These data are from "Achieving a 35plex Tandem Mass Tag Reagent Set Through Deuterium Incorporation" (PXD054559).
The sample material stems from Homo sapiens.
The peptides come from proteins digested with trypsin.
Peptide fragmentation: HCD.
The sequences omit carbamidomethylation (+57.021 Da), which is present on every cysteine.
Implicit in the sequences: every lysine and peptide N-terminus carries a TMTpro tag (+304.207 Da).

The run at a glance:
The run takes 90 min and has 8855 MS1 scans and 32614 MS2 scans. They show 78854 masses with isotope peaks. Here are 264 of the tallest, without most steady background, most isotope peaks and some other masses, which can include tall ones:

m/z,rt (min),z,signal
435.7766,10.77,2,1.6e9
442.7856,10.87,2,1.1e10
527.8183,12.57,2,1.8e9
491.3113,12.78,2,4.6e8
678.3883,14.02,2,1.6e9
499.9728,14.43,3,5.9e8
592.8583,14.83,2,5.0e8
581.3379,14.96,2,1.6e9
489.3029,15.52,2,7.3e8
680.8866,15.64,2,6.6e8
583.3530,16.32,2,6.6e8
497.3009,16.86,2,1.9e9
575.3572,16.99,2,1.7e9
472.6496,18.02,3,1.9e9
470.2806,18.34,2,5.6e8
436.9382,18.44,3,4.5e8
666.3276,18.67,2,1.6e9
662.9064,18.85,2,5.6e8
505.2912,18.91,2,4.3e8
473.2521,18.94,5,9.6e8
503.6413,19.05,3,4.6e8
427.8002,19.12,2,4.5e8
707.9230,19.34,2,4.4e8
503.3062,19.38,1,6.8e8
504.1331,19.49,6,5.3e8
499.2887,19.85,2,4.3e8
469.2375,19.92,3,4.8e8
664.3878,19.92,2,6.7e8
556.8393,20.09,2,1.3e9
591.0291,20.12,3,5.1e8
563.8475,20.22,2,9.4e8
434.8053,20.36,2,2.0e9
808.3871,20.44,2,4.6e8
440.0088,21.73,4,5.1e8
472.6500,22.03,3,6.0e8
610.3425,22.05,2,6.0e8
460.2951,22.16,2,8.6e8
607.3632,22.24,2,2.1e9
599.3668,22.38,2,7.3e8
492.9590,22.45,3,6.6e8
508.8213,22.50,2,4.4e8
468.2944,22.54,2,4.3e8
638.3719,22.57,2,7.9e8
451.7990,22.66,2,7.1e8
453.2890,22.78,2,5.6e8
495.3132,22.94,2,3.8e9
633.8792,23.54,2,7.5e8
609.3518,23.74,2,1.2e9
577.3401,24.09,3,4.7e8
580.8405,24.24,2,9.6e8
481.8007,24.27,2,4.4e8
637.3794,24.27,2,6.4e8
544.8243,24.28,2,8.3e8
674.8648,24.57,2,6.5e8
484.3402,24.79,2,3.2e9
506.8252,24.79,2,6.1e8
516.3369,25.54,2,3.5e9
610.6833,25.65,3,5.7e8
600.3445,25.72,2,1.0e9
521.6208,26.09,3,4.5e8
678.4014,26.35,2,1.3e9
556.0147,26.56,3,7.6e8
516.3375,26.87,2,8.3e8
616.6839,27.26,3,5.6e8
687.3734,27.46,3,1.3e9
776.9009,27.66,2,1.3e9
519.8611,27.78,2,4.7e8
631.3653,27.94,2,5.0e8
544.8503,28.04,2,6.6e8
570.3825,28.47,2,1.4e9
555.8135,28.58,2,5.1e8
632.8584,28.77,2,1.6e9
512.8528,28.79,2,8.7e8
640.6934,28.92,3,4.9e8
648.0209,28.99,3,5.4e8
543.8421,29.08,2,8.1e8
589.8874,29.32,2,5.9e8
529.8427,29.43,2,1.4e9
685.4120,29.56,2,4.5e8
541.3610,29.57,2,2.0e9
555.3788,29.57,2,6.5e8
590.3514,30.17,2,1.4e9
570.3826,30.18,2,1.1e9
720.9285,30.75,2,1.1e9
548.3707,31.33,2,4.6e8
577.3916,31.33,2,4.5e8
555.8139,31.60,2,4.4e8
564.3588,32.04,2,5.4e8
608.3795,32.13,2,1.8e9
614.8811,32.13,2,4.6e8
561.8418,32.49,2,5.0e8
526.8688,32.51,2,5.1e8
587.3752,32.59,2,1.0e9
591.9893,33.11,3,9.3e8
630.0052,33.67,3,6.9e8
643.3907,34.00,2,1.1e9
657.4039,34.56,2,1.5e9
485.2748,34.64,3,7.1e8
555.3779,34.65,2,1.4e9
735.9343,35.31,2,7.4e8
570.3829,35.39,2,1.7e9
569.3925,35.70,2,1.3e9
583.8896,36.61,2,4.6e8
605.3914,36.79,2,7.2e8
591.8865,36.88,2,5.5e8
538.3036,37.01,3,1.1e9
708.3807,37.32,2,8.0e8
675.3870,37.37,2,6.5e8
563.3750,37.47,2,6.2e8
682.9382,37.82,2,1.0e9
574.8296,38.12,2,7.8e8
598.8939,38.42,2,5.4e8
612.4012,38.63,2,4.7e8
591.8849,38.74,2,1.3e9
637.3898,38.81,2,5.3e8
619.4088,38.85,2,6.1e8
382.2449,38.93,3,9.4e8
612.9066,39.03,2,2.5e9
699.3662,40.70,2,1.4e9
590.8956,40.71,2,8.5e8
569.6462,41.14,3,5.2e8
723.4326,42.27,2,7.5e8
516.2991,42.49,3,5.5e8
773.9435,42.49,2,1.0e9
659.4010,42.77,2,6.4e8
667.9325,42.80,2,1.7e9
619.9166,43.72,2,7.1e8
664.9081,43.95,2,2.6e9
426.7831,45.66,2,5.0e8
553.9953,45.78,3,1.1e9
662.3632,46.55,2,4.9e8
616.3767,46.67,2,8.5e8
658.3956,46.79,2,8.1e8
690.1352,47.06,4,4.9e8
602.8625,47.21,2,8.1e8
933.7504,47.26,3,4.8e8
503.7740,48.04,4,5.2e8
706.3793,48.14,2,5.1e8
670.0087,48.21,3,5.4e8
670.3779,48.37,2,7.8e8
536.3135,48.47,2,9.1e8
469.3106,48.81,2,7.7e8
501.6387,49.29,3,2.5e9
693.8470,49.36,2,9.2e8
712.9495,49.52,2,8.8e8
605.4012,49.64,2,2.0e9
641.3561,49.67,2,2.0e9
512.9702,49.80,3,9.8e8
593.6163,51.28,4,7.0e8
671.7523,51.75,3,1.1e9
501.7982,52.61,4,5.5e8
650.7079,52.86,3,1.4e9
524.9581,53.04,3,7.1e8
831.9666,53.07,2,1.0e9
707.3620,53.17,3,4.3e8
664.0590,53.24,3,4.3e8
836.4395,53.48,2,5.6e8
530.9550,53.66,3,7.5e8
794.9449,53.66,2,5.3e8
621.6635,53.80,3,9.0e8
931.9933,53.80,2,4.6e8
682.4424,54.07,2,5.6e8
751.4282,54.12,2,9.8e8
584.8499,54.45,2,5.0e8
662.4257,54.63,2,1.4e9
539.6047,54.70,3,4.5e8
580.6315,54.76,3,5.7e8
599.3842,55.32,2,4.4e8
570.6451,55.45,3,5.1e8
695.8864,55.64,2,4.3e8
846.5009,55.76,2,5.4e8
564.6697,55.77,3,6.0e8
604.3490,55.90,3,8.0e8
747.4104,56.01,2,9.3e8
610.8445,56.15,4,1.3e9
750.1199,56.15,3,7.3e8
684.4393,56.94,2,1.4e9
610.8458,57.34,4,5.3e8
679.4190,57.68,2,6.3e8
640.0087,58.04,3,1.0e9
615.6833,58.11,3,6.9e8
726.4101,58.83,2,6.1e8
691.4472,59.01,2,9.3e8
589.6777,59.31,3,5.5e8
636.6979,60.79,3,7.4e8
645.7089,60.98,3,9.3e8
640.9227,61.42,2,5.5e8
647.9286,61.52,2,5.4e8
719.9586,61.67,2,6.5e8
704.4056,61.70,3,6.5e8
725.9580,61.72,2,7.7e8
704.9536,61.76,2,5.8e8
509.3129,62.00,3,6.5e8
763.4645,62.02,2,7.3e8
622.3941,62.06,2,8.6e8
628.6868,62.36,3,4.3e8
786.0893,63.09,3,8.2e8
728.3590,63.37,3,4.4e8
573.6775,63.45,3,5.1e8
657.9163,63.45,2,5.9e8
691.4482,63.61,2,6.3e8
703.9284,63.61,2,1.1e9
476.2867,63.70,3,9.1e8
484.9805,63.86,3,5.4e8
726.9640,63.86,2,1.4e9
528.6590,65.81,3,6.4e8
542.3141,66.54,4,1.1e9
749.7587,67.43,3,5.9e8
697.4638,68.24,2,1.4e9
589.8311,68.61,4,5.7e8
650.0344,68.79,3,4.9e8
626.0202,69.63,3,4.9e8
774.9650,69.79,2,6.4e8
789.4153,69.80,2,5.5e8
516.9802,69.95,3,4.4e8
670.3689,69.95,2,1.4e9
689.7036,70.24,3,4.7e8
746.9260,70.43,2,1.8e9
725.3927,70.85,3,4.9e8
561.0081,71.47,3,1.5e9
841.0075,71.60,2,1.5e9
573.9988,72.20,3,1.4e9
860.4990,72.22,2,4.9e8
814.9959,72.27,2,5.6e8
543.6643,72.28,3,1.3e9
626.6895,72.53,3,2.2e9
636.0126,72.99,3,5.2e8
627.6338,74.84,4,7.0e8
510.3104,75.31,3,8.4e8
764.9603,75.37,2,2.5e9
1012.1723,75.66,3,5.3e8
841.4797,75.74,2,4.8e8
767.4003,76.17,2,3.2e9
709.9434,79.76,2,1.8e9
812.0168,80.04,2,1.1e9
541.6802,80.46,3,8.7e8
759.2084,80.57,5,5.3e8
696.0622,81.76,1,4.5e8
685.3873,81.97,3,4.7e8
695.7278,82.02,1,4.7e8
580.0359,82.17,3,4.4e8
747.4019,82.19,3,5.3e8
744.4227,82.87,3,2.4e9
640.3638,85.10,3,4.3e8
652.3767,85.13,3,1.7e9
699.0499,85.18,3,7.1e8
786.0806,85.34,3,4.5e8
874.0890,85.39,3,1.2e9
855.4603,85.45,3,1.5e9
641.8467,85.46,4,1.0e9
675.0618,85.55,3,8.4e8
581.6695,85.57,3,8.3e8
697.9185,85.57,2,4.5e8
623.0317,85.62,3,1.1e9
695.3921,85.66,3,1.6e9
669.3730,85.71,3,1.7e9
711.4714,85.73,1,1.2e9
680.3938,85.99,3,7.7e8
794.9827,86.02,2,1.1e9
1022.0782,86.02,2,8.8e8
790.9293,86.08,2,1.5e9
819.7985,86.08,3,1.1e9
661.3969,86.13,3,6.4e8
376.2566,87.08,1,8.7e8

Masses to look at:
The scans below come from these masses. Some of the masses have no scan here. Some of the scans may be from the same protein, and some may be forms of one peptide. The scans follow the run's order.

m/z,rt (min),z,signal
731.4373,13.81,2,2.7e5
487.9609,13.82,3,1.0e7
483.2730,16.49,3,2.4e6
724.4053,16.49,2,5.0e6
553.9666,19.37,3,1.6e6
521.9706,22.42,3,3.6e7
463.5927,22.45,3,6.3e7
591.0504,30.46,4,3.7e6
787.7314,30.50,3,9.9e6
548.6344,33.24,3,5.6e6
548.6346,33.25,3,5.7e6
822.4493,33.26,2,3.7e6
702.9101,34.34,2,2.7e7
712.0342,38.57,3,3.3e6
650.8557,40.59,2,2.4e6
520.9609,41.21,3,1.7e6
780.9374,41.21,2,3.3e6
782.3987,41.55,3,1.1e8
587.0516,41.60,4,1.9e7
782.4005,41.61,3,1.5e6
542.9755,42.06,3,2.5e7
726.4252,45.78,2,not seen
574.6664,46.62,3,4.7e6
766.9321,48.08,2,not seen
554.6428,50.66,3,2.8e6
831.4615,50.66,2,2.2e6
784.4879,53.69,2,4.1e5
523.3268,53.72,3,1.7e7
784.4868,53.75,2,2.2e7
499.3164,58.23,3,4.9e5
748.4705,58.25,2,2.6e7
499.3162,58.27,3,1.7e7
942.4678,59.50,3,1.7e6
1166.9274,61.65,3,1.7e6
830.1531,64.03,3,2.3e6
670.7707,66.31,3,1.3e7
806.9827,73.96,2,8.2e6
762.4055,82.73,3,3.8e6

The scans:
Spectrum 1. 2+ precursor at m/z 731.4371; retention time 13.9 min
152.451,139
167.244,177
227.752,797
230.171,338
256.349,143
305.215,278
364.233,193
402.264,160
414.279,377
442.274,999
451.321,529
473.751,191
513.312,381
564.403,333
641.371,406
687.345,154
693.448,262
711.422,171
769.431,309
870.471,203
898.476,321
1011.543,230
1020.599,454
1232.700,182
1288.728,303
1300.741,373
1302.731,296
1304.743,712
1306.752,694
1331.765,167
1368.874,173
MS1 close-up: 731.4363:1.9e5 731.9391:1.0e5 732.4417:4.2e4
Best match: HAQQELK [0.99]
Fragment ions: 305.215: cleaved tag, 414.279: a(1)+, 442.274: b(1)+, 451.321: y(1)+, 513.312: b(2)+, 564.403: y(2)+, 641.371: b(3)+, 693.448: y(3)+, 769.431: b(4)+, 898.476: b(5)+, 1020.599: y(6)+

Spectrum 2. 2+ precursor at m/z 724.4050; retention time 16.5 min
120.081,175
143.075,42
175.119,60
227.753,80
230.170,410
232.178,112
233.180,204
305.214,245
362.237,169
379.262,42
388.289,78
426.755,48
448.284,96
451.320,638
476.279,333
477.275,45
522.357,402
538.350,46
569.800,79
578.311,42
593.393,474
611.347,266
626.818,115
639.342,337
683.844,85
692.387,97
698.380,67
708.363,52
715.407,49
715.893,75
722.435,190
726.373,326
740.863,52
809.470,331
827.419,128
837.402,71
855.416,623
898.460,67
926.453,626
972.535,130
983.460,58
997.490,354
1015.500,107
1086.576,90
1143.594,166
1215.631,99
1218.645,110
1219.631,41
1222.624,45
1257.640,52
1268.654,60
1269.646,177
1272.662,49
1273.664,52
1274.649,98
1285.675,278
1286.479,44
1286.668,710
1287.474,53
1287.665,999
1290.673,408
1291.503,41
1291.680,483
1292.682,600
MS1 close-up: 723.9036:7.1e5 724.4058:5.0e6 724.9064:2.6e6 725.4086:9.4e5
Best match: GNYSEAAK [0.99]
Fragment ions: 305.214: cleaved tag, 362.237: b(1)+, 448.284: a(2)+, 451.320: y(1)+, 476.279: b(2)+, 522.357: y(2)+, 593.393: y(3)+, 611.347: a(3)+, 639.342: b(3)+, 698.380: a(4)+, 708.363: b(4)-H2O+, 715.407: parent-H2O++, 715.893: parent-NH3++, 722.435: y(4)+, 726.373: b(4)+, 809.470: y(5)+, 827.419: a(5)+, 837.402: b(5)-H2O+, 855.416: b(5)+, 898.460: a(6)+, 926.453: b(6)+, 972.535: y(6)+, 997.490: b(7)+, 1086.576: y(7)+

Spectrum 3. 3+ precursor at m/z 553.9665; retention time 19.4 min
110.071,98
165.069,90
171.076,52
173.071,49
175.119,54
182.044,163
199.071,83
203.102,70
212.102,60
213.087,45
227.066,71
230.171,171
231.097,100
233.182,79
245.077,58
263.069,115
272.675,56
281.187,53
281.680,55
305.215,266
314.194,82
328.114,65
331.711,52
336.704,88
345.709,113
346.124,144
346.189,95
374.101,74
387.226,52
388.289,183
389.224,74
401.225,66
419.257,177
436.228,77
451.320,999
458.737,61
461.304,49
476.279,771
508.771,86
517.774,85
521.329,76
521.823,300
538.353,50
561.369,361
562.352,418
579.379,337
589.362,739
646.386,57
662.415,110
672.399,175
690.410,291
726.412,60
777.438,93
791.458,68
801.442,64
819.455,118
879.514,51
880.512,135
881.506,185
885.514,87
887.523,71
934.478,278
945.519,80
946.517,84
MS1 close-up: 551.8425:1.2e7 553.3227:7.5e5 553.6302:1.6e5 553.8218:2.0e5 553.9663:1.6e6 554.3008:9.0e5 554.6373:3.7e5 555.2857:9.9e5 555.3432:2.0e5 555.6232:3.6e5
Best match: NGLTEDM(+15.99)QK [0.99]
Fragment ions: 203.102: int. TE-CO, 213.087: int. TE-H2O, 227.066: int. ED-H2O, 231.097: int. TE, 245.077: int. ED, 263.069: int. DM(+15.99), 281.680: y(2)-NH3++, 305.215: cleaved tag, 328.114: int. TED-H2O, 346.124: int. TED, 419.257: b(1)+, 451.320: y(1)+, 476.279: b(2)+, 561.369: a(3)+, 562.352: y(2)-NH3+, 579.379: y(2)+, 589.362: b(3)+, 662.415: a(4)+, 672.399: b(4)-H2O+, 690.410: b(4)+, 726.412: y(3)+, 777.438: y(4)-CH4SO+, 791.458: a(5)+, 801.442: b(5)-H2O+, 819.455: b(5)+, 934.478: b(6)+

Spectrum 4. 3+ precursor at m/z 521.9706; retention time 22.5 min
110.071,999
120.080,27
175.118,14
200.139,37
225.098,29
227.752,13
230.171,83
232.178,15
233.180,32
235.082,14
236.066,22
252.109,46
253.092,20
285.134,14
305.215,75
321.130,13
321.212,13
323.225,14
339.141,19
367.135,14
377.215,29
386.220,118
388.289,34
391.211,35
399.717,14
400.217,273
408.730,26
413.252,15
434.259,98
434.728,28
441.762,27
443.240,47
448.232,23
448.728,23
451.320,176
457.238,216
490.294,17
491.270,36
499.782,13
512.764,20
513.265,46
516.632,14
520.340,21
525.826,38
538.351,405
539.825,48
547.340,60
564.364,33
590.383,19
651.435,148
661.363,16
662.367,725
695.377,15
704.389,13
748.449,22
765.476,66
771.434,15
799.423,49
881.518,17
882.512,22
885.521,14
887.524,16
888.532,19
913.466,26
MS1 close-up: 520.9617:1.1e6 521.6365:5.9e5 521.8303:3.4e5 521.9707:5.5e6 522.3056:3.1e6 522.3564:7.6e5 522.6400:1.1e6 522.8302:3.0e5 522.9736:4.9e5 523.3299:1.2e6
Best match: ELDHNISK [0.99]
Fragment ions: 110.071: imm H, 225.098: int. DH-CO, 252.109: int. HN, 253.092: int. DH, 305.215: cleaved tag, 367.135: int. DHN, 391.211: b(4)-H2O++, 400.217: b(4)++, 434.259: b(1)+, 448.232: b(5)-H2O++, 448.728: b(5)-NH3++, 451.320: y(1)+, 457.238: b(5)++, 520.340: y(2)-H2O+, 538.351: y(2)+, 547.340: b(2)+, 651.435: y(3)+, 662.367: b(3)+, 748.449: y(4)-NH3+, 765.476: y(4)+, 771.434: a(4)+, 799.423: b(4)+, 913.466: b(5)+

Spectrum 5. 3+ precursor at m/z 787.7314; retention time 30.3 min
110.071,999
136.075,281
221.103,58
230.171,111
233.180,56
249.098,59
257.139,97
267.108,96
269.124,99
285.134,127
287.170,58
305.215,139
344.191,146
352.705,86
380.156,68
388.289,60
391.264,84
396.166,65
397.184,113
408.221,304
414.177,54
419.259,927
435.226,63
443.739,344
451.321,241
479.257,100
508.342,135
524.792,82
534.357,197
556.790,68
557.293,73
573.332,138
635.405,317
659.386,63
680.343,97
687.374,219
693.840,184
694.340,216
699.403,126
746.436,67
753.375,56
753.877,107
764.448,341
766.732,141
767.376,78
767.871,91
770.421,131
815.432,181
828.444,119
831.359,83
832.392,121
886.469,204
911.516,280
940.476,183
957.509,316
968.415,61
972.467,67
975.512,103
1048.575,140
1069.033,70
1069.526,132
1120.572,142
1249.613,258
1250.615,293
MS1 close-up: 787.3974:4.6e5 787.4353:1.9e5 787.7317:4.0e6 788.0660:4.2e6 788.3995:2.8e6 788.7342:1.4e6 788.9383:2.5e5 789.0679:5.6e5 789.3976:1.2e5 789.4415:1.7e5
Best match: NPGNQAAYEHFETM(+15.99)K [0.99]
Fragment ions: 110.071: imm H, 136.075: imm Y, 249.098: int. EH-H2O, 257.139: int. HF-CO, 267.108: int. EH, 269.124: int. PGN, 285.134: int. HF, 305.215: cleaved tag, 391.264: a(1)+, 396.166: int. EHF-H2O, 397.184: int. PGNQ, 414.177: int. EHF, 419.259: b(1)+, 451.321: y(1)+, 479.257: y(5)-H2O++, 524.792: y(6)-CH4SO++, 534.357: y(2)-CH4SO+, 556.790: y(6)++, 557.293: y(6)++ 13C, 573.332: b(3)+, 635.405: y(3)-CH4SO+, 687.374: b(4)+, 693.840: b(10)++, 694.340: b(10)++ 13C, 699.403: y(3)+, 764.448: y(4)-CH4SO+, 767.376: b(11)++, 767.871: b(11)++ 13C, 815.432: b(5)+, 828.444: y(4)+, 886.469: b(6)+, 911.516: y(5)-CH4SO+, 940.476: b(7)-NH3+, 957.509: b(7)+, 975.512: y(5)+, 1048.575: y(6)-CH4SO+, 1120.572: b(8)+, 1249.613: b(9)+, 1250.615: b(9)+ 13C

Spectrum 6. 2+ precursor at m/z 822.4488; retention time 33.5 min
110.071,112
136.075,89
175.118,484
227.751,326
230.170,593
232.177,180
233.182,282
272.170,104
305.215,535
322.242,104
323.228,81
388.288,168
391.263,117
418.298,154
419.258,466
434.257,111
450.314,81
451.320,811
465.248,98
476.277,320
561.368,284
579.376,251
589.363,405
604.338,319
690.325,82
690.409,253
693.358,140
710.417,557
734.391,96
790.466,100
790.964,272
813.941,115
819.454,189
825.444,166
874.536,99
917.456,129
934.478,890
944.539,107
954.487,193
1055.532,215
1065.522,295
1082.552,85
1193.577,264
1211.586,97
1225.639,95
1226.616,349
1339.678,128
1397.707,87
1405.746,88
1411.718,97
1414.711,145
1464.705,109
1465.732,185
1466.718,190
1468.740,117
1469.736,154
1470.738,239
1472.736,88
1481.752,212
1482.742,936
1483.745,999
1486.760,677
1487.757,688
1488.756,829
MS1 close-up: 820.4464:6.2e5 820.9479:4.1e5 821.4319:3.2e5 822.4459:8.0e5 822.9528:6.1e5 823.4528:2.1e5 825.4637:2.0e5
Compared with scan 3, the neutral mass is about 15.99 Da lighter. Shared peaks include that scan's b(1)+, b(2)+, b(3)+, b(4)+, b(5)+, b(6)+, y(1)+ and y(2)+. Moved by the same mass: that scan's y(3)+ to 710.417.
Best match: NGLTEDMQK [0.99]
Fragment ions: 305.215: cleaved tag, 391.263: a(1)+, 419.258: b(1)+, 451.320: y(1)+, 476.277: b(2)+, 561.368: a(3)+, 579.376: y(2)+, 589.363: b(3)+, 690.409: b(4)+, 710.417: y(3)+, 813.941: parent-NH3++, 819.454: b(5)+, 825.444: y(4)+, 917.456: b(6)-NH3+, 934.478: b(6)+, 954.487: y(5)+, 1055.532: y(6)+, 1065.522: b(7)+, 1193.577: b(8)+, 1225.639: y(8)+

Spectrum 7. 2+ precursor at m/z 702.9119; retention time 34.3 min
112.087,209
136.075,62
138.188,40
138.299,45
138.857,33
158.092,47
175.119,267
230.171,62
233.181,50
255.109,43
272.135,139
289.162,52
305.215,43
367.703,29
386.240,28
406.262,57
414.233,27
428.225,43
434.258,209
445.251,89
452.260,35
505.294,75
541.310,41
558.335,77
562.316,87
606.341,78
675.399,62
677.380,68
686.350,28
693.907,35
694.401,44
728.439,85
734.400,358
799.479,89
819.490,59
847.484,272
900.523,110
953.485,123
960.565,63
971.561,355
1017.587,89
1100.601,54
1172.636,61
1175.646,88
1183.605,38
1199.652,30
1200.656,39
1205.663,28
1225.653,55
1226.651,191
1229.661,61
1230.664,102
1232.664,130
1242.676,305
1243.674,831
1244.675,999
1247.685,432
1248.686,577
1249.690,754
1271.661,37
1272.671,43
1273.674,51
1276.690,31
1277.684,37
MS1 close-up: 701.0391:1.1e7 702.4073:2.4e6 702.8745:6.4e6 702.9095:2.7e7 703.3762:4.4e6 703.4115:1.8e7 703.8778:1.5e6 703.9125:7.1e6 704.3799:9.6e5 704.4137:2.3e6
Best match: EATAGIIGVNR [0.99]
Fragment ions: 112.087: imm R-NH3, 158.092: y(1)-NH3+, 175.119: y(1)+, 272.135: y(2)-NH3+, 289.162: y(2)+, 305.215: cleaved tag, 406.262: a(1)+, 428.225: y(4)-NH3+, 434.258: b(1)+, 445.251: y(4)+, 505.294: b(2)+, 541.310: y(5)-NH3+, 558.335: y(5)+, 606.341: b(3)+, 677.380: b(4)+, 693.907: parent-H2O++, 694.401: parent-NH3++, 728.439: y(7)+, 734.400: b(5)+, 799.479: y(8)+, 819.490: a(6)+, 847.484: b(6)+, 900.523: y(9)+, 960.565: b(7)+, 971.561: y(10)+, 1017.587: b(8)+

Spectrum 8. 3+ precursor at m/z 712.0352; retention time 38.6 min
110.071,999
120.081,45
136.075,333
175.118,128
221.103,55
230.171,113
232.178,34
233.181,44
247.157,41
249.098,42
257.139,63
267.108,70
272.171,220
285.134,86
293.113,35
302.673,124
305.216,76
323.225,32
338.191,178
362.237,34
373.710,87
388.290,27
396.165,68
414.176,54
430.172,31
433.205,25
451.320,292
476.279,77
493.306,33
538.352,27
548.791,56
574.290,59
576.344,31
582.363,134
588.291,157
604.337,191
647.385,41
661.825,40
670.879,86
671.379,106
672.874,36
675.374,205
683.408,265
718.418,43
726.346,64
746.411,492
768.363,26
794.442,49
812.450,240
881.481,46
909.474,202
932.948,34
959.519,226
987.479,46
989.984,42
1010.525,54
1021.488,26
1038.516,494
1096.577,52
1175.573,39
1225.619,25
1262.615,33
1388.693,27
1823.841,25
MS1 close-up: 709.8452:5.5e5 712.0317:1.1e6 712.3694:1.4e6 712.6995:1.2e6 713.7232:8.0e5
Best match: GNQAAYEHFETMK [0.99]
Fragment ions: 110.071: imm H, 120.081: imm F, 136.075: imm Y, 249.098: int. EH-H2O, 257.139: int. HF-CO, 267.108: int. EH, 285.134: int. HF, 293.113: int. YE, 305.216: cleaved tag, 362.237: b(1)+, 396.165: int. EHF-H2O, 414.176: int. EHF, 430.172: int. YEH, 451.320: y(1)+, 476.279: b(2)+, 548.791: y(6)++, 576.344: a(3)+, 582.363: y(2)+, 588.291: b(8)++, 604.337: b(3)+, 661.825: b(9)++, 675.374: b(4)+, 683.408: y(3)+, 718.418: a(5)+, 726.346: b(10)++, 746.411: b(5)+, 768.363: b(11)-NH3++, 794.442: y(4)-H2O+, 812.450: y(4)+, 881.481: a(6)+, 909.474: b(6)+, 959.519: y(5)+, 1010.525: a(7)+, 1021.488: b(7)-NH3+, 1038.516: b(7)+, 1096.577: y(6)+, 1175.573: b(8)+, 1225.619: y(7)+, 1388.693: y(8)+

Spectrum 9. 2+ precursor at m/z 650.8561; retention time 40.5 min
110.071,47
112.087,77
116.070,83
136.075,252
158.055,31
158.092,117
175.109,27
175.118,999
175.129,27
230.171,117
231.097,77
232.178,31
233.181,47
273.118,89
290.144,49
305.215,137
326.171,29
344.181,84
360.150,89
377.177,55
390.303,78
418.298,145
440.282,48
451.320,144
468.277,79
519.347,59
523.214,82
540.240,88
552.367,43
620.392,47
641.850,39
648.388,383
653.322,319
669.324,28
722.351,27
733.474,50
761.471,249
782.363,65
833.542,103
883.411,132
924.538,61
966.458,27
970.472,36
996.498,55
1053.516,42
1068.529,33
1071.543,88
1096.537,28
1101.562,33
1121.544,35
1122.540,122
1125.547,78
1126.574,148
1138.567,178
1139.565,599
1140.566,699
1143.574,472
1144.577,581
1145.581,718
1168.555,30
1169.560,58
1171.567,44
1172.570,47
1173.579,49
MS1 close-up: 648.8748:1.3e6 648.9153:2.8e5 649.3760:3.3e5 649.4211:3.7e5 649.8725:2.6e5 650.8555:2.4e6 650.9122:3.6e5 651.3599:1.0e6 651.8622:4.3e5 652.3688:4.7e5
Best match: LTEIYSDR [0.99]
Fragment ions: 112.087: imm R-NH3, 136.075: imm Y, 158.092: y(1)-NH3+, 175.118: y(1)+, 273.118: y(2)-NH3+, 290.144: y(2)+, 305.215: cleaved tag, 326.171: int. TEI-H2O, 344.181: int. TEI, 360.150: y(3)-NH3+, 377.177: y(3)+, 390.303: a(1)+, 418.298: b(1)+, 519.347: b(2)+, 523.214: y(4)-NH3+, 540.240: y(4)+, 620.392: a(3)+, 641.850: parent-H2O++, 648.388: b(3)+, 653.322: y(5)+, 733.474: a(4)+, 761.471: b(4)+, 782.363: y(6)+, 883.411: y(7)+, 924.538: b(5)+

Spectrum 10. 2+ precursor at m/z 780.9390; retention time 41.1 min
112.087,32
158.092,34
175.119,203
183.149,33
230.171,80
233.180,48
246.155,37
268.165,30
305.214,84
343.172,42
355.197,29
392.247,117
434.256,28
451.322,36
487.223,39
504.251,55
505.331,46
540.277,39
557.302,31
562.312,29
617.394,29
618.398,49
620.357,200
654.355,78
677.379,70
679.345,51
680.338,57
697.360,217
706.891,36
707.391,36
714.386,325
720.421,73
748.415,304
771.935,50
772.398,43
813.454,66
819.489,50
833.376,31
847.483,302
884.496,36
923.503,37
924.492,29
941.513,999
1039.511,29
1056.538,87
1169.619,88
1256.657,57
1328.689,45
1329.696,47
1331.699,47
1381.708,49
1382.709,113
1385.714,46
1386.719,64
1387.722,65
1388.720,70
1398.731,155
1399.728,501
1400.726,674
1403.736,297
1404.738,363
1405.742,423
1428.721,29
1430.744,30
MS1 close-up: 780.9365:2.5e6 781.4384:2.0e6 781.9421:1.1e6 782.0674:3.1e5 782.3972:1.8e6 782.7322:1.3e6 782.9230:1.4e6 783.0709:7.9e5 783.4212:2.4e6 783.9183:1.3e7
Best match: SLN(+0.98)GAVPLGSNAR [0.99]
Fragment ions: 112.087: imm R-NH3, 158.092: y(1)-NH3+, 175.119: y(1)+, 246.155: y(2)+, 268.165: int. AVP, 305.214: cleaved tag, 343.172: y(3)-NH3+, 355.197: int. PLGS, 392.247: b(1)+, 487.223: y(5)-NH3+, 504.251: y(5)+, 505.331: b(2)+, 540.277: int. PLGSNA, 620.357: b(3)+, 677.379: b(4)+, 697.360: y(7)-NH3+, 714.386: y(7)+, 720.421: a(5)+, 748.415: b(5)+, 771.935: parent-H2O++, 813.454: y(8)+, 819.489: a(6)+, 847.483: b(6)+, 884.496: y(9)+, 923.503: y(10)-H2O+, 924.492: y(10)-NH3+, 941.513: y(10)+, 1039.511: y(11)-NH3+, 1056.538: y(11)+, 1169.619: y(12)+

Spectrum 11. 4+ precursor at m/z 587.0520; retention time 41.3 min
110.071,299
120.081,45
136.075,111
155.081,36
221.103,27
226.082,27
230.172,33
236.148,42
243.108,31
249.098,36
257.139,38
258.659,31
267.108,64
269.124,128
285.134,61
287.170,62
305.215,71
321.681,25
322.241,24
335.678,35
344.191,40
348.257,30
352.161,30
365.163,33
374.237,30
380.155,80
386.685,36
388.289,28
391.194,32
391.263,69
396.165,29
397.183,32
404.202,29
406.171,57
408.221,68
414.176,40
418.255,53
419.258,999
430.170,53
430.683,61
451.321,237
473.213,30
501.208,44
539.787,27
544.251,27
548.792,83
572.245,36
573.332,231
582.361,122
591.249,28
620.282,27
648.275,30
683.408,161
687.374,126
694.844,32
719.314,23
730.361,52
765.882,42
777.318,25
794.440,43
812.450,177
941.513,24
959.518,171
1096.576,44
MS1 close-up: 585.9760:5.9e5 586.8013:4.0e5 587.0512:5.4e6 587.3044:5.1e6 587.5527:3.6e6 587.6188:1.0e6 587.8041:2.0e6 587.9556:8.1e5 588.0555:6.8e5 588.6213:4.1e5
Relative to scan 5, the neutral mass is about 15.99 Da lighter. Shared peaks include that scan's b(1)+, b(3)+, b(4)+ and y(1)+. Moved by the same mass, divided by the ion's charge: scan 5's y(3)+ to 683.408, y(4)+ to 812.450, y(5)+ to 959.518, y(6)++ to 548.792.
Best match: NPGNQAAYEHFETMK [0.99]
Fragment ions: 110.071: imm H, 120.081: imm F, 136.075: imm Y, 155.081: int. PG, 243.108: int. NQ, 249.098: int. EH-H2O, 257.139: int. HF-CO, 267.108: int. EH, 269.124: int. PGN, 285.134: int. HF, 305.215: cleaved tag, 391.263: a(1)+, 396.165: int. EHF-H2O, 397.183: int. PGNQ, 414.176: int. EHF, 419.258: b(1)+, 430.170: int. YEH, 451.321: y(1)+, 501.208: int. AYEH, 539.787: y(6)-H2O++, 548.792: y(6)++, 573.332: b(3)+, 582.361: y(2)+, 683.408: y(3)+, 687.374: b(4)+, 694.844: y(8)++, 730.361: y(9)++, 765.882: y(10)++, 794.440: y(4)-H2O+, 812.450: y(4)+, 941.513: y(5)-H2O+, 959.518: y(5)+, 1096.576: y(6)+

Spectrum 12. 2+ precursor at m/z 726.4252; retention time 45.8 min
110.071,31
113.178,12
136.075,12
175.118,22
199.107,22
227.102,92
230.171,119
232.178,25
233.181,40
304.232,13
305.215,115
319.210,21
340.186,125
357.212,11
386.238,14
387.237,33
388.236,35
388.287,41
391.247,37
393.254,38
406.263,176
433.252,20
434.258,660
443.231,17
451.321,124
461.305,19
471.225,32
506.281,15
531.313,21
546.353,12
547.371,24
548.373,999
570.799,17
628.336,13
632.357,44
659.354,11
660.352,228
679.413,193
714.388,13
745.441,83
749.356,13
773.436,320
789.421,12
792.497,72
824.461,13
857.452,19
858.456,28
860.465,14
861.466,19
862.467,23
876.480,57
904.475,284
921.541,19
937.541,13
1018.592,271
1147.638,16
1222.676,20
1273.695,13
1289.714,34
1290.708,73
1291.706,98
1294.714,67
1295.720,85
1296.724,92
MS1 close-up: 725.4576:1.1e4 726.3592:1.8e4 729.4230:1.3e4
Best match: EPELMPK [0.99]
Fragment ions: 199.107: int. PE-CO, 227.102: int. PE, 305.215: cleaved tag, 340.186: int. PEL, 388.236: y(4)-NH3++, 406.263: a(1)+, 434.258: b(1)+, 451.321: y(1)+, 471.225: int. PELM, 531.313: b(2)+, 548.373: y(2)+, 632.357: a(3)+, 660.352: b(3)+, 679.413: y(3)+, 745.441: a(4)+, 773.436: b(4)+, 792.497: y(4)+, 876.480: a(5)+, 904.475: b(5)+, 921.541: y(5)+, 1018.592: y(6)+

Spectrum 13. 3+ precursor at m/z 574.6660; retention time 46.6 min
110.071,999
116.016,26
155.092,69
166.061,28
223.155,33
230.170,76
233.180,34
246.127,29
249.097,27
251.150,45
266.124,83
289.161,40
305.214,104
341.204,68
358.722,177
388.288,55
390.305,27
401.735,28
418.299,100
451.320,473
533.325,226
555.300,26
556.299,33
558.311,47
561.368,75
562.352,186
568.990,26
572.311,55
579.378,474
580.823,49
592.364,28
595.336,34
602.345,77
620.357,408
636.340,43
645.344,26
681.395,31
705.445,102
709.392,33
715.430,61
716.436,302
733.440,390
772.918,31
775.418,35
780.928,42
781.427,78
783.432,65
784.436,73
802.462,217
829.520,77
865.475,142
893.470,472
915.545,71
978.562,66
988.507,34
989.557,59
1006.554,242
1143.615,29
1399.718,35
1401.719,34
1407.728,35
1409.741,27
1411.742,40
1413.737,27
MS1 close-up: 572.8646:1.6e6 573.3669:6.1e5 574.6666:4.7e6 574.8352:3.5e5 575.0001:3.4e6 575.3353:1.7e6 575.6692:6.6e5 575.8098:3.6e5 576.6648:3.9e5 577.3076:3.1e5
Best match: LDSLCLHQK [0.99]
Fragment ions: 110.071: imm H, 223.155: int. LH-CO, 251.150: int. LH, 266.124: int. HQ, 305.214: cleaved tag, 358.722: y(3)++, 390.305: a(1)+, 418.299: b(1)+, 451.320: y(1)+, 533.325: b(2)+, 561.368: y(2)-H2O+, 562.352: y(2)-NH3+, 568.990: parent-NH3+++, 572.311: b(7)++, 579.378: y(2)+, 592.364: a(3)+, 595.336: y(7)++, 602.345: b(3)-H2O+, 620.357: b(3)+, 636.340: b(8)++, 705.445: a(4)+, 715.430: b(4)-H2O+, 716.436: y(3)+, 733.440: b(4)+, 829.520: y(4)+, 865.475: a(5)+, 893.470: b(5)+, 978.562: a(6)+, 989.557: y(5)+, 1006.554: b(6)+, 1143.615: b(7)+

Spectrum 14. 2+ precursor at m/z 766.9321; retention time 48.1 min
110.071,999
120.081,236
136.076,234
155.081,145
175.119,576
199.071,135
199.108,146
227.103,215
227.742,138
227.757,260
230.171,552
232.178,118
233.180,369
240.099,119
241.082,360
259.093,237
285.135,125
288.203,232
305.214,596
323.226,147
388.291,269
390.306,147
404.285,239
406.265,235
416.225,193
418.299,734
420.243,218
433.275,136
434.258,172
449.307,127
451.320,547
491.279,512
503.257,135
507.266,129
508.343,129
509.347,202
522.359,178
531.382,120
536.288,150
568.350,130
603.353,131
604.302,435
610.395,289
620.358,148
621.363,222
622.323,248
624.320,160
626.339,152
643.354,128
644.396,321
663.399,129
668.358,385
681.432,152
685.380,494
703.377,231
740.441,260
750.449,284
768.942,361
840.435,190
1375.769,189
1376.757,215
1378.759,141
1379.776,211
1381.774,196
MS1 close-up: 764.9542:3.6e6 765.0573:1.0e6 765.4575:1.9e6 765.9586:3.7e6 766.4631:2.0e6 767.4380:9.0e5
Best match: no reliable match

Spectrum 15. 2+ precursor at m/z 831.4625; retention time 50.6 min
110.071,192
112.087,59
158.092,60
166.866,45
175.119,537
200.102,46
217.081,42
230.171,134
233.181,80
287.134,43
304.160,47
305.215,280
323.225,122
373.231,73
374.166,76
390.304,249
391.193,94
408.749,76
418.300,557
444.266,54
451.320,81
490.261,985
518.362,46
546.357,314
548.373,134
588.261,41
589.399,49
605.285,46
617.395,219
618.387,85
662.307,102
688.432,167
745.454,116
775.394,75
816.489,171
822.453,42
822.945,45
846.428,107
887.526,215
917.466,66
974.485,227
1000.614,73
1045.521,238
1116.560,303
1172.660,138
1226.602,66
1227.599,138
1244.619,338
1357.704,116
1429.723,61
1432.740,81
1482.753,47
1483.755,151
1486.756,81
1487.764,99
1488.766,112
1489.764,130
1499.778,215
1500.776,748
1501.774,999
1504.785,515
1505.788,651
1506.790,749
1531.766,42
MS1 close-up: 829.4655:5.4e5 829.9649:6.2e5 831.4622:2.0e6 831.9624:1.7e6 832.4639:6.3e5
Best match: LQAAGAALGDVSER [0.99]
Fragment ions: 112.087: imm R-NH3, 158.092: y(1)-NH3+, 175.119: y(1)+, 200.102: int. QA, 217.081: int. SE, 287.134: y(2)-NH3+, 304.160: y(2)+, 305.215: cleaved tag, 374.166: y(3)-NH3+, 390.304: a(1)+, 391.193: y(3)+, 418.300: b(1)+, 490.261: y(4)+, 518.362: a(2)+, 546.357: b(2)+, 588.261: y(5)-NH3+, 589.399: a(3)+, 605.285: y(5)+, 617.395: b(3)+, 662.307: y(6)+, 688.432: b(4)+, 745.454: b(5)+, 775.394: y(7)+, 816.489: b(6)+, 822.453: parent-H2O++, 822.945: parent-NH3++, 846.428: y(8)+, 887.526: b(7)+, 917.466: y(9)+, 974.485: y(10)+, 1000.614: b(8)+, 1045.521: y(11)+, 1116.560: y(12)+, 1172.660: b(10)+, 1226.602: y(13)-H2O+, 1227.599: y(13)-NH3+, 1244.619: y(13)+

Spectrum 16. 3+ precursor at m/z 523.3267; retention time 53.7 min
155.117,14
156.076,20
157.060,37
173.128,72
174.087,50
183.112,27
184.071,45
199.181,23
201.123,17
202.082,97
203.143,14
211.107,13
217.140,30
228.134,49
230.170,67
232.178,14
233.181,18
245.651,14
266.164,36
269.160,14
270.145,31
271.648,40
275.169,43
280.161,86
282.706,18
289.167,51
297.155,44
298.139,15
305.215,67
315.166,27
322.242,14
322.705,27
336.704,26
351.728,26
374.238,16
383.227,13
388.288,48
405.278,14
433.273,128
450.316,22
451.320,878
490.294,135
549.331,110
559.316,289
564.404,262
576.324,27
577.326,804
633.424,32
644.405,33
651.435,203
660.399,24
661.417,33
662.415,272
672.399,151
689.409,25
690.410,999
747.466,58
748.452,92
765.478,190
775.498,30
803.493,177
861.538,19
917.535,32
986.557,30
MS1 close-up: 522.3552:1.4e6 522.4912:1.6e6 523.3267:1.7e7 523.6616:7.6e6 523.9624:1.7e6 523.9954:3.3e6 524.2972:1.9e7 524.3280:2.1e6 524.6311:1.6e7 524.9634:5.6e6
Best match: QGSLINSLK [0.90]
Fragment ions: 173.128: int. SL-CO, 174.087: int. NS-CO, 183.112: int. SL-H2O, 184.071: int. NS-H2O, 201.123: int. SL, 202.082: int. NS, 228.134: int. IN, 282.706: y(2)++, 297.155: int. INS-H2O, 305.215: cleaved tag, 315.166: int. INS, 374.238: y(4)-H2O++, 405.278: a(1)+, 433.273: b(1)+, 451.320: y(1)+, 490.294: b(2)+, 549.331: a(3)+, 559.316: b(3)-H2O+, 564.404: y(2)+, 577.326: b(3)+, 633.424: y(3)-H2O+, 651.435: y(3)+, 662.415: a(4)+, 672.399: b(4)-H2O+, 690.410: b(4)+, 747.466: y(4)-H2O+, 748.452: y(4)-NH3+, 765.478: y(4)+, 775.498: a(5)+, 803.493: b(5)+, 861.538: y(5)-NH3+, 917.535: b(6)+, 986.557: b(7)-H2O+

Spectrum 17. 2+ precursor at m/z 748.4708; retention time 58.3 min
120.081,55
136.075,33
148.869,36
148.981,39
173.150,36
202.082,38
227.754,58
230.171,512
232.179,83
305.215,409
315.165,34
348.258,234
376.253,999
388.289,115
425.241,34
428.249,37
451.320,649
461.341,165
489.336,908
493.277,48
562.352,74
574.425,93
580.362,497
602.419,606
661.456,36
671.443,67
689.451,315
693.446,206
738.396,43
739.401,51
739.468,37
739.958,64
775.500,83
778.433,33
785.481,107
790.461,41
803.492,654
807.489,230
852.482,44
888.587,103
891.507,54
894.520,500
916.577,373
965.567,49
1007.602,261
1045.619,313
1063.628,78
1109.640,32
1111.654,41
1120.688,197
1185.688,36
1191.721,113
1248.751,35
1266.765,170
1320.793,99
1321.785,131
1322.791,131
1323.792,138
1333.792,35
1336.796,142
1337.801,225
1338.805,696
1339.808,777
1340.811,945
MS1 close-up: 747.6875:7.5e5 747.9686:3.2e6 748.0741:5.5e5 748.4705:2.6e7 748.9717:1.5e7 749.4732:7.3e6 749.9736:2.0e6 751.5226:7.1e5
Best match: ALLSNIEK [0.99]
Fragment ions: 202.082: int. SN, 305.215: cleaved tag, 315.165: int. LSN, 348.258: a(1)+, 376.253: b(1)+, 428.249: int. LLSN, 451.320: y(1)+, 461.341: a(2)+, 489.336: b(2)+, 562.352: y(2)-H2O+, 574.425: a(3)+, 580.362: y(2)+, 602.419: b(3)+, 661.456: a(4)+, 671.443: b(4)-H2O+, 689.451: b(4)+, 693.446: y(3)+, 739.468: parent-H2O++, 739.958: parent-NH3++, 775.500: a(5)+, 785.481: b(5)-H2O+, 790.461: y(4)-NH3+, 803.492: b(5)+, 807.489: y(4)+, 888.587: a(6)+, 894.520: y(5)+, 916.577: b(6)+, 1007.602: y(6)+, 1045.619: b(7)+, 1120.688: y(7)+

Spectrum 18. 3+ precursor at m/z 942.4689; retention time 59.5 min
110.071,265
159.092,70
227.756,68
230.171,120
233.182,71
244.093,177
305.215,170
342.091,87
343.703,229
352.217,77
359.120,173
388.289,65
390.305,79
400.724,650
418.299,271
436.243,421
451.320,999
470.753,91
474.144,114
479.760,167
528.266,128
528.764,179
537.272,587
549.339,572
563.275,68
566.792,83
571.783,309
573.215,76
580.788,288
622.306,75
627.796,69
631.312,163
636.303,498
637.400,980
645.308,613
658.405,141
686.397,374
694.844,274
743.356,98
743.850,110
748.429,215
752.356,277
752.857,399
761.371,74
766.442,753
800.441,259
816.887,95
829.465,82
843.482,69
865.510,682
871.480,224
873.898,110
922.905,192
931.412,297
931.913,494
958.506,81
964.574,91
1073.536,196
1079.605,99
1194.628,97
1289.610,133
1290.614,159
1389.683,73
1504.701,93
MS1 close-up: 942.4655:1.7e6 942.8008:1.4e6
Best match: LMHNASDSEVDQDDVVEWK [0.99]
Fragment ions: 110.071: imm H, 159.092: imm W, 244.093: int. DQ, 305.215: cleaved tag, 343.703: b(3)++, 359.120: int. DQD, 390.305: a(1)+, 400.724: b(4)++, 418.299: b(1)+, 436.243: b(5)++, 451.320: y(1)+, 470.753: b(6)-H2O++, 474.144: int. DQDD, 479.760: b(6)++, 528.266: b(7)-H2O++, 528.764: b(7)-NH3++, 537.272: b(7)++, 549.339: b(2)+, 571.783: b(8)-H2O++, 580.788: b(8)++, 636.303: b(9)-H2O++, 637.400: y(2)+, 645.308: b(9)++, 658.405: a(3)+, 686.397: b(3)+, 694.844: b(10)++, 743.356: b(11)-H2O++, 743.850: b(11)-NH3++, 748.429: y(3)-H2O+, 752.356: b(11)++, 752.857: b(11)++ 13C, 766.442: y(3)+, 800.441: b(4)+, 843.482: a(5)+, 865.510: y(4)+, 871.480: b(5)+, 873.898: b(13)++, 922.905: b(14)-NH3++, 931.412: b(14)++, 931.913: b(14)++ 13C, 958.506: b(6)+, 964.574: y(5)+, 1073.536: b(7)+, 1079.605: y(6)+, 1194.628: y(7)+, 1289.610: b(9)+, 1290.614: b(9)+ 13C

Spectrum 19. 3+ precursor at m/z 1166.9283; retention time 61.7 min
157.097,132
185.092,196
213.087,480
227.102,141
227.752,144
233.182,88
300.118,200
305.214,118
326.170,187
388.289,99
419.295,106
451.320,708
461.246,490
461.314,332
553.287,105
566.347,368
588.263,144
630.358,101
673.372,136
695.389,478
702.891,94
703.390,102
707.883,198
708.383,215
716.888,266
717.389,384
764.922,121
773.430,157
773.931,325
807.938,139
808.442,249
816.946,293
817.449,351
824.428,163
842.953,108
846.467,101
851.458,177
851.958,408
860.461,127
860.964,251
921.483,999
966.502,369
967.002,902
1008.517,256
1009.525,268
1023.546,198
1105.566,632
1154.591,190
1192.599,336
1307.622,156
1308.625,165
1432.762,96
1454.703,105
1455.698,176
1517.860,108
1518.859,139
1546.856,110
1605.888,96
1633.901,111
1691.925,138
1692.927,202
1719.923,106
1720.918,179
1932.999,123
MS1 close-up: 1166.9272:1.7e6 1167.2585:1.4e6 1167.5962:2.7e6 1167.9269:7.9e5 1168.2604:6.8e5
Best match: RPPSQSLTSSSLSSPDIFDSPSPEEDK [0.99]
Fragment ions: 157.097: int. PS-CO, 185.092: int. PS, 213.087: int. PD, 227.102: int. PE, 300.118: int. SPD, 305.214: cleaved tag, 326.170: int. PDI, 451.320: y(1)+, 461.246: y(5)++, 461.314: b(1)+, 553.287: y(7)++, 566.347: y(2)+, 588.263: int. PDIFD, 673.372: b(10)++, 695.389: y(3)+, 707.883: b(11)-H2O++, 708.383: b(11)-H2O++ 13C, 716.888: b(11)++, 717.389: b(11)++ 13C, 764.922: b(12)-NH3++, 773.430: b(12)++, 807.938: b(13)-H2O++, 808.442: b(13)-H2O++ 13C, 816.946: b(13)++, 817.449: b(13)++ 13C, 824.428: y(4)+, 851.458: b(14)-H2O++, 860.461: b(14)++, 860.964: b(14)++ 13C, 921.483: y(5)+, 966.502: b(16)++, 1008.517: y(6)+, 1009.525: y(6)+ 13C, 1105.566: y(7)+, 1192.599: y(8)+, 1307.622: y(9)+, 1308.625: y(9)+ 13C, 1432.762: b(11)+, 1454.703: y(10)+, 1455.698: y(10)+ 13C, 1691.925: a(14)+, 1692.927: a(14)+ 13C, 1719.923: b(14)+, 1720.918: b(14)+ 13C

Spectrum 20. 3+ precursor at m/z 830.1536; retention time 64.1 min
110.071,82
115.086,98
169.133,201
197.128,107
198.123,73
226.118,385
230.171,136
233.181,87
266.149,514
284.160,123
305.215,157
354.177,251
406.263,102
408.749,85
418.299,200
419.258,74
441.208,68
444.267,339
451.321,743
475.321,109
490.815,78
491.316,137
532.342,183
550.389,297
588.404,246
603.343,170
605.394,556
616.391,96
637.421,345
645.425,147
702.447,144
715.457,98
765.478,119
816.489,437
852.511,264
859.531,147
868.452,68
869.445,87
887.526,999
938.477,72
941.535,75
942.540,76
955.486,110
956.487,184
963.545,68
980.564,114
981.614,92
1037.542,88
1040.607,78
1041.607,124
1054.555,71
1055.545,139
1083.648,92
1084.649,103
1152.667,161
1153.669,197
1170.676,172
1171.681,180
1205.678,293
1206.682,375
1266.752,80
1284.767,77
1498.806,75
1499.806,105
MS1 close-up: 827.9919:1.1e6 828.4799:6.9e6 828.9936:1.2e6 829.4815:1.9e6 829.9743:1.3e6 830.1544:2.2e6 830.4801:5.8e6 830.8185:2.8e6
Best match: LGLGGNAPVSIPQQSQSVK [0.99]
Fragment ions: 169.133: int. PV-CO, 197.128: int. PV, 198.123: int. PQ-CO, 226.118: int. PQ, 266.149: int. PVS-H2O, 284.160: int. PVS, 305.215: cleaved tag, 354.177: int. PQQ, 418.299: b(1)+, 441.208: int. PQQS, 451.321: y(1)+, 475.321: b(2)+, 550.389: y(2)+, 588.404: b(3)+, 603.343: y(8)++, 637.421: y(3)+, 645.425: b(4)+, 702.447: b(5)+, 765.478: y(4)+, 816.489: b(6)+, 852.511: y(5)+, 859.531: a(7)+, 887.526: b(7)+, 963.545: y(6)-NH3+, 980.564: y(6)+, 1083.648: b(9)+, 1084.649: b(9)+ 13C, 1152.667: b(10)-H2O+, 1153.669: b(10)-H2O+ 13C, 1170.676: b(10)+, 1171.681: b(10)+ 13C, 1205.678: y(8)+, 1206.682: y(8)+ 13C

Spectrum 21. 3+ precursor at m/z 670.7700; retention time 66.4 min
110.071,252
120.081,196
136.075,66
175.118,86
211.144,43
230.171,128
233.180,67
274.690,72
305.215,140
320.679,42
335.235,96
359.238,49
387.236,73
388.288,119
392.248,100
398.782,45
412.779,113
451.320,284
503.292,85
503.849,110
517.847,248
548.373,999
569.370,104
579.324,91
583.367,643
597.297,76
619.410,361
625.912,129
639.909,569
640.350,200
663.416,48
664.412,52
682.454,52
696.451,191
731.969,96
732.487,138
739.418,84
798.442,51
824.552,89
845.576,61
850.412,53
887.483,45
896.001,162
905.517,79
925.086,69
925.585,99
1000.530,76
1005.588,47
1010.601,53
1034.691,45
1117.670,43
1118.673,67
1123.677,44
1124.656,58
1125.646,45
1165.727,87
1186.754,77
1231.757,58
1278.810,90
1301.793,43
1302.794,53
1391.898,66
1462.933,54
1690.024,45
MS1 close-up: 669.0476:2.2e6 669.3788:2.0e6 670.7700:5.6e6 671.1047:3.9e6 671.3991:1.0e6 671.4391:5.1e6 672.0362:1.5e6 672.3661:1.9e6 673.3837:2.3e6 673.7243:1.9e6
Best match: SKPLMLIAPK [0.99]
Fragment ions: 211.144: int. PL, 274.690: y(2)++, 305.215: cleaved tag, 392.248: b(1)+, 412.779: b(2)++, 451.320: y(1)+, 517.847: b(4)++, 548.373: y(2)+, 583.367: b(5)++, 619.410: y(3)+, 639.909: b(6)++, 696.451: b(7)++, 731.969: b(8)++, 824.552: b(2)+, 845.576: y(5)+, 1034.691: b(4)+, 1165.727: b(5)+, 1186.754: y(8)+, 1278.810: b(6)+, 1391.898: b(7)+, 1462.933: b(8)+

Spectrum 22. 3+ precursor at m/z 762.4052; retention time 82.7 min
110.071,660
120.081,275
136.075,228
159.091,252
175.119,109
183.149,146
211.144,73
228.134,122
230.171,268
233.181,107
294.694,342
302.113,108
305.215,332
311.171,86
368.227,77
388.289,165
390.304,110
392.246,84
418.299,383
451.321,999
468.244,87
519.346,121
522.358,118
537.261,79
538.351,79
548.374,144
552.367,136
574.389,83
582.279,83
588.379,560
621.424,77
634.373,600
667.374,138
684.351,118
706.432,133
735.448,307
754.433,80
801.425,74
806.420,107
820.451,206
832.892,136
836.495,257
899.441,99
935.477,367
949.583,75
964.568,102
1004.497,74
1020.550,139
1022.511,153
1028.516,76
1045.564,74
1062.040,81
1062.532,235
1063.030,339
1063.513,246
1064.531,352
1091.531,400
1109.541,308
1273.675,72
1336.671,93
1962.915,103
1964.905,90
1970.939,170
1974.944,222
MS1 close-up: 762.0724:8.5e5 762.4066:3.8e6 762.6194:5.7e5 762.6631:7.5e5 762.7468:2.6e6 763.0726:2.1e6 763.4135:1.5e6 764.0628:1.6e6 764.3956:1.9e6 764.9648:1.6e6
Best match: SYESQIEVMAAEVAK + a sodium ion in place of a proton (+21.982 Da) (site open) [0.90]
Fragment ions: 136.075: imm Y, 305.215: cleaved tag, 392.246: b(1)+, 451.321: y(1)+, 522.358: y(2)+, 621.424: y(3)+, 684.351: b(3)+, 754.433: y(4)-H2O+, 801.425: y(12)++, 899.441: b(5)+, 1045.564: y(7)+, 1273.675: y(9)+

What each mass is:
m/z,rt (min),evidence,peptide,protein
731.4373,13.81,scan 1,HAQQELK,SMC2
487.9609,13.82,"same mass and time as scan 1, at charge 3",HAQQELK,SMC2
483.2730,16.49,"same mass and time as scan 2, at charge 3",GNYSEAAK,CLTC
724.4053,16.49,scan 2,GNYSEAAK,CLTC
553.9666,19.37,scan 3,NGLTEDM(+15.99)QK,CXorf38
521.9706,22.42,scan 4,ELDHNISK,SMC2
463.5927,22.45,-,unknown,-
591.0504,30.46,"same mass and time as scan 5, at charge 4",NPGNQAAYEHFETM(+15.99)K,VCL
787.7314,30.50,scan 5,NPGNQAAYEHFETM(+15.99)K,VCL
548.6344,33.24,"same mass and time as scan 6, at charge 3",NGLTEDMQK,CXorf38
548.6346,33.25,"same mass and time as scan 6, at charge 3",NGLTEDMQK,CXorf38
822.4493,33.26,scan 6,NGLTEDMQK,CXorf38
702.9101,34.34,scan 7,EATAGIIGVNR,CLTC
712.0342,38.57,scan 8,GNQAAYEHFETMK,VCL
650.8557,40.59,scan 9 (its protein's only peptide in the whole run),LTEIYSDR,TRIM33 (rests on one peptide)
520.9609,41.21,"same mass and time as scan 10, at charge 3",SLN(+0.98)GAVPLGSNAR,ADNP
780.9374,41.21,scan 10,SLN(+0.98)GAVPLGSNAR,ADNP
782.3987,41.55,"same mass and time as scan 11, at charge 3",NPGNQAAYEHFETMK,VCL
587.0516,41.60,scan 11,NPGNQAAYEHFETMK,VCL
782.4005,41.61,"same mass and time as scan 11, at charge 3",NPGNQAAYEHFETMK,VCL
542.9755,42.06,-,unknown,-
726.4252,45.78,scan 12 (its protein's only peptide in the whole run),EPELMPK,INCENP (rests on one peptide)
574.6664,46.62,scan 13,LDSLCLHQK,CXorf38
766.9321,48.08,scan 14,unknown,-
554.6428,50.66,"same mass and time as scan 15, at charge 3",LQAAGAALGDVSER,DENND1A
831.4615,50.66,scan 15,LQAAGAALGDVSER,DENND1A
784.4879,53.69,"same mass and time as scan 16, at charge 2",QGSLINSLK,-
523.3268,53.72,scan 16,QGSLINSLK,-
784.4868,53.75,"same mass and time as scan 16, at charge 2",QGSLINSLK,-
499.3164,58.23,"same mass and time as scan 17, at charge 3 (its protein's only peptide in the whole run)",ALLSNIEK,PRTFDC1 (rests on one peptide)
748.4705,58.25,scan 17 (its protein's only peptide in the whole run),ALLSNIEK,PRTFDC1 (rests on one peptide)
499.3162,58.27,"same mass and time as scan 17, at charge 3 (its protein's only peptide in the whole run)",ALLSNIEK,PRTFDC1 (rests on one peptide)
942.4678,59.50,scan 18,LMHNASDSEVDQDDVVEWK,ADNP
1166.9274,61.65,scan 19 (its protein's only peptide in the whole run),RPPSQSLTSSSLSSPDIFDSPSPEEDK,SH3KBP1 (rests on one peptide)
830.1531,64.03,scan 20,LGLGGNAPVSIPQQSQSVK,ADNP
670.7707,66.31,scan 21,SKPLMLIAPK,ADNP
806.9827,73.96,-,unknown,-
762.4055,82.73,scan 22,SYESQIEVMAAEVAK with a sodium ion in place of a proton (+21.982 Da); the site is not settled,SMC2

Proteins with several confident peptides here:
- Scans 1, 4 and 22: 3 peptides of Structural maintenance of chromosomes protein 2 (SMC2, O95347). These scans cover residues 425-431, 849-863 and 912-919 of its 1197 residues.
- Scans 2 and 7: 2 peptides of Clathrin heavy chain 1 (CLTC, Q00610). These scans cover residues 310-320 and 375-382 of its 1675 residues.
- Scans 3, 6 and 13: 2 peptides of Uncharacterized protein CXorf38 (CXorf38, Q8TB03). These scans cover residues 287-304 of its 319 residues.
- Scans 5, 8 and 11: 2 peptides of Vinculin (VCL, P18206). These scans cover residues 685-699 of its 1134 residues.
- Scans 10, 18, 20 and 21: 4 peptides of Activity-dependent neuroprotector homeobox protein (ADNP, Q9H2P0). These scans cover residues 204-216, 265-274, 349-367 and 948-966 of its 1102 residues.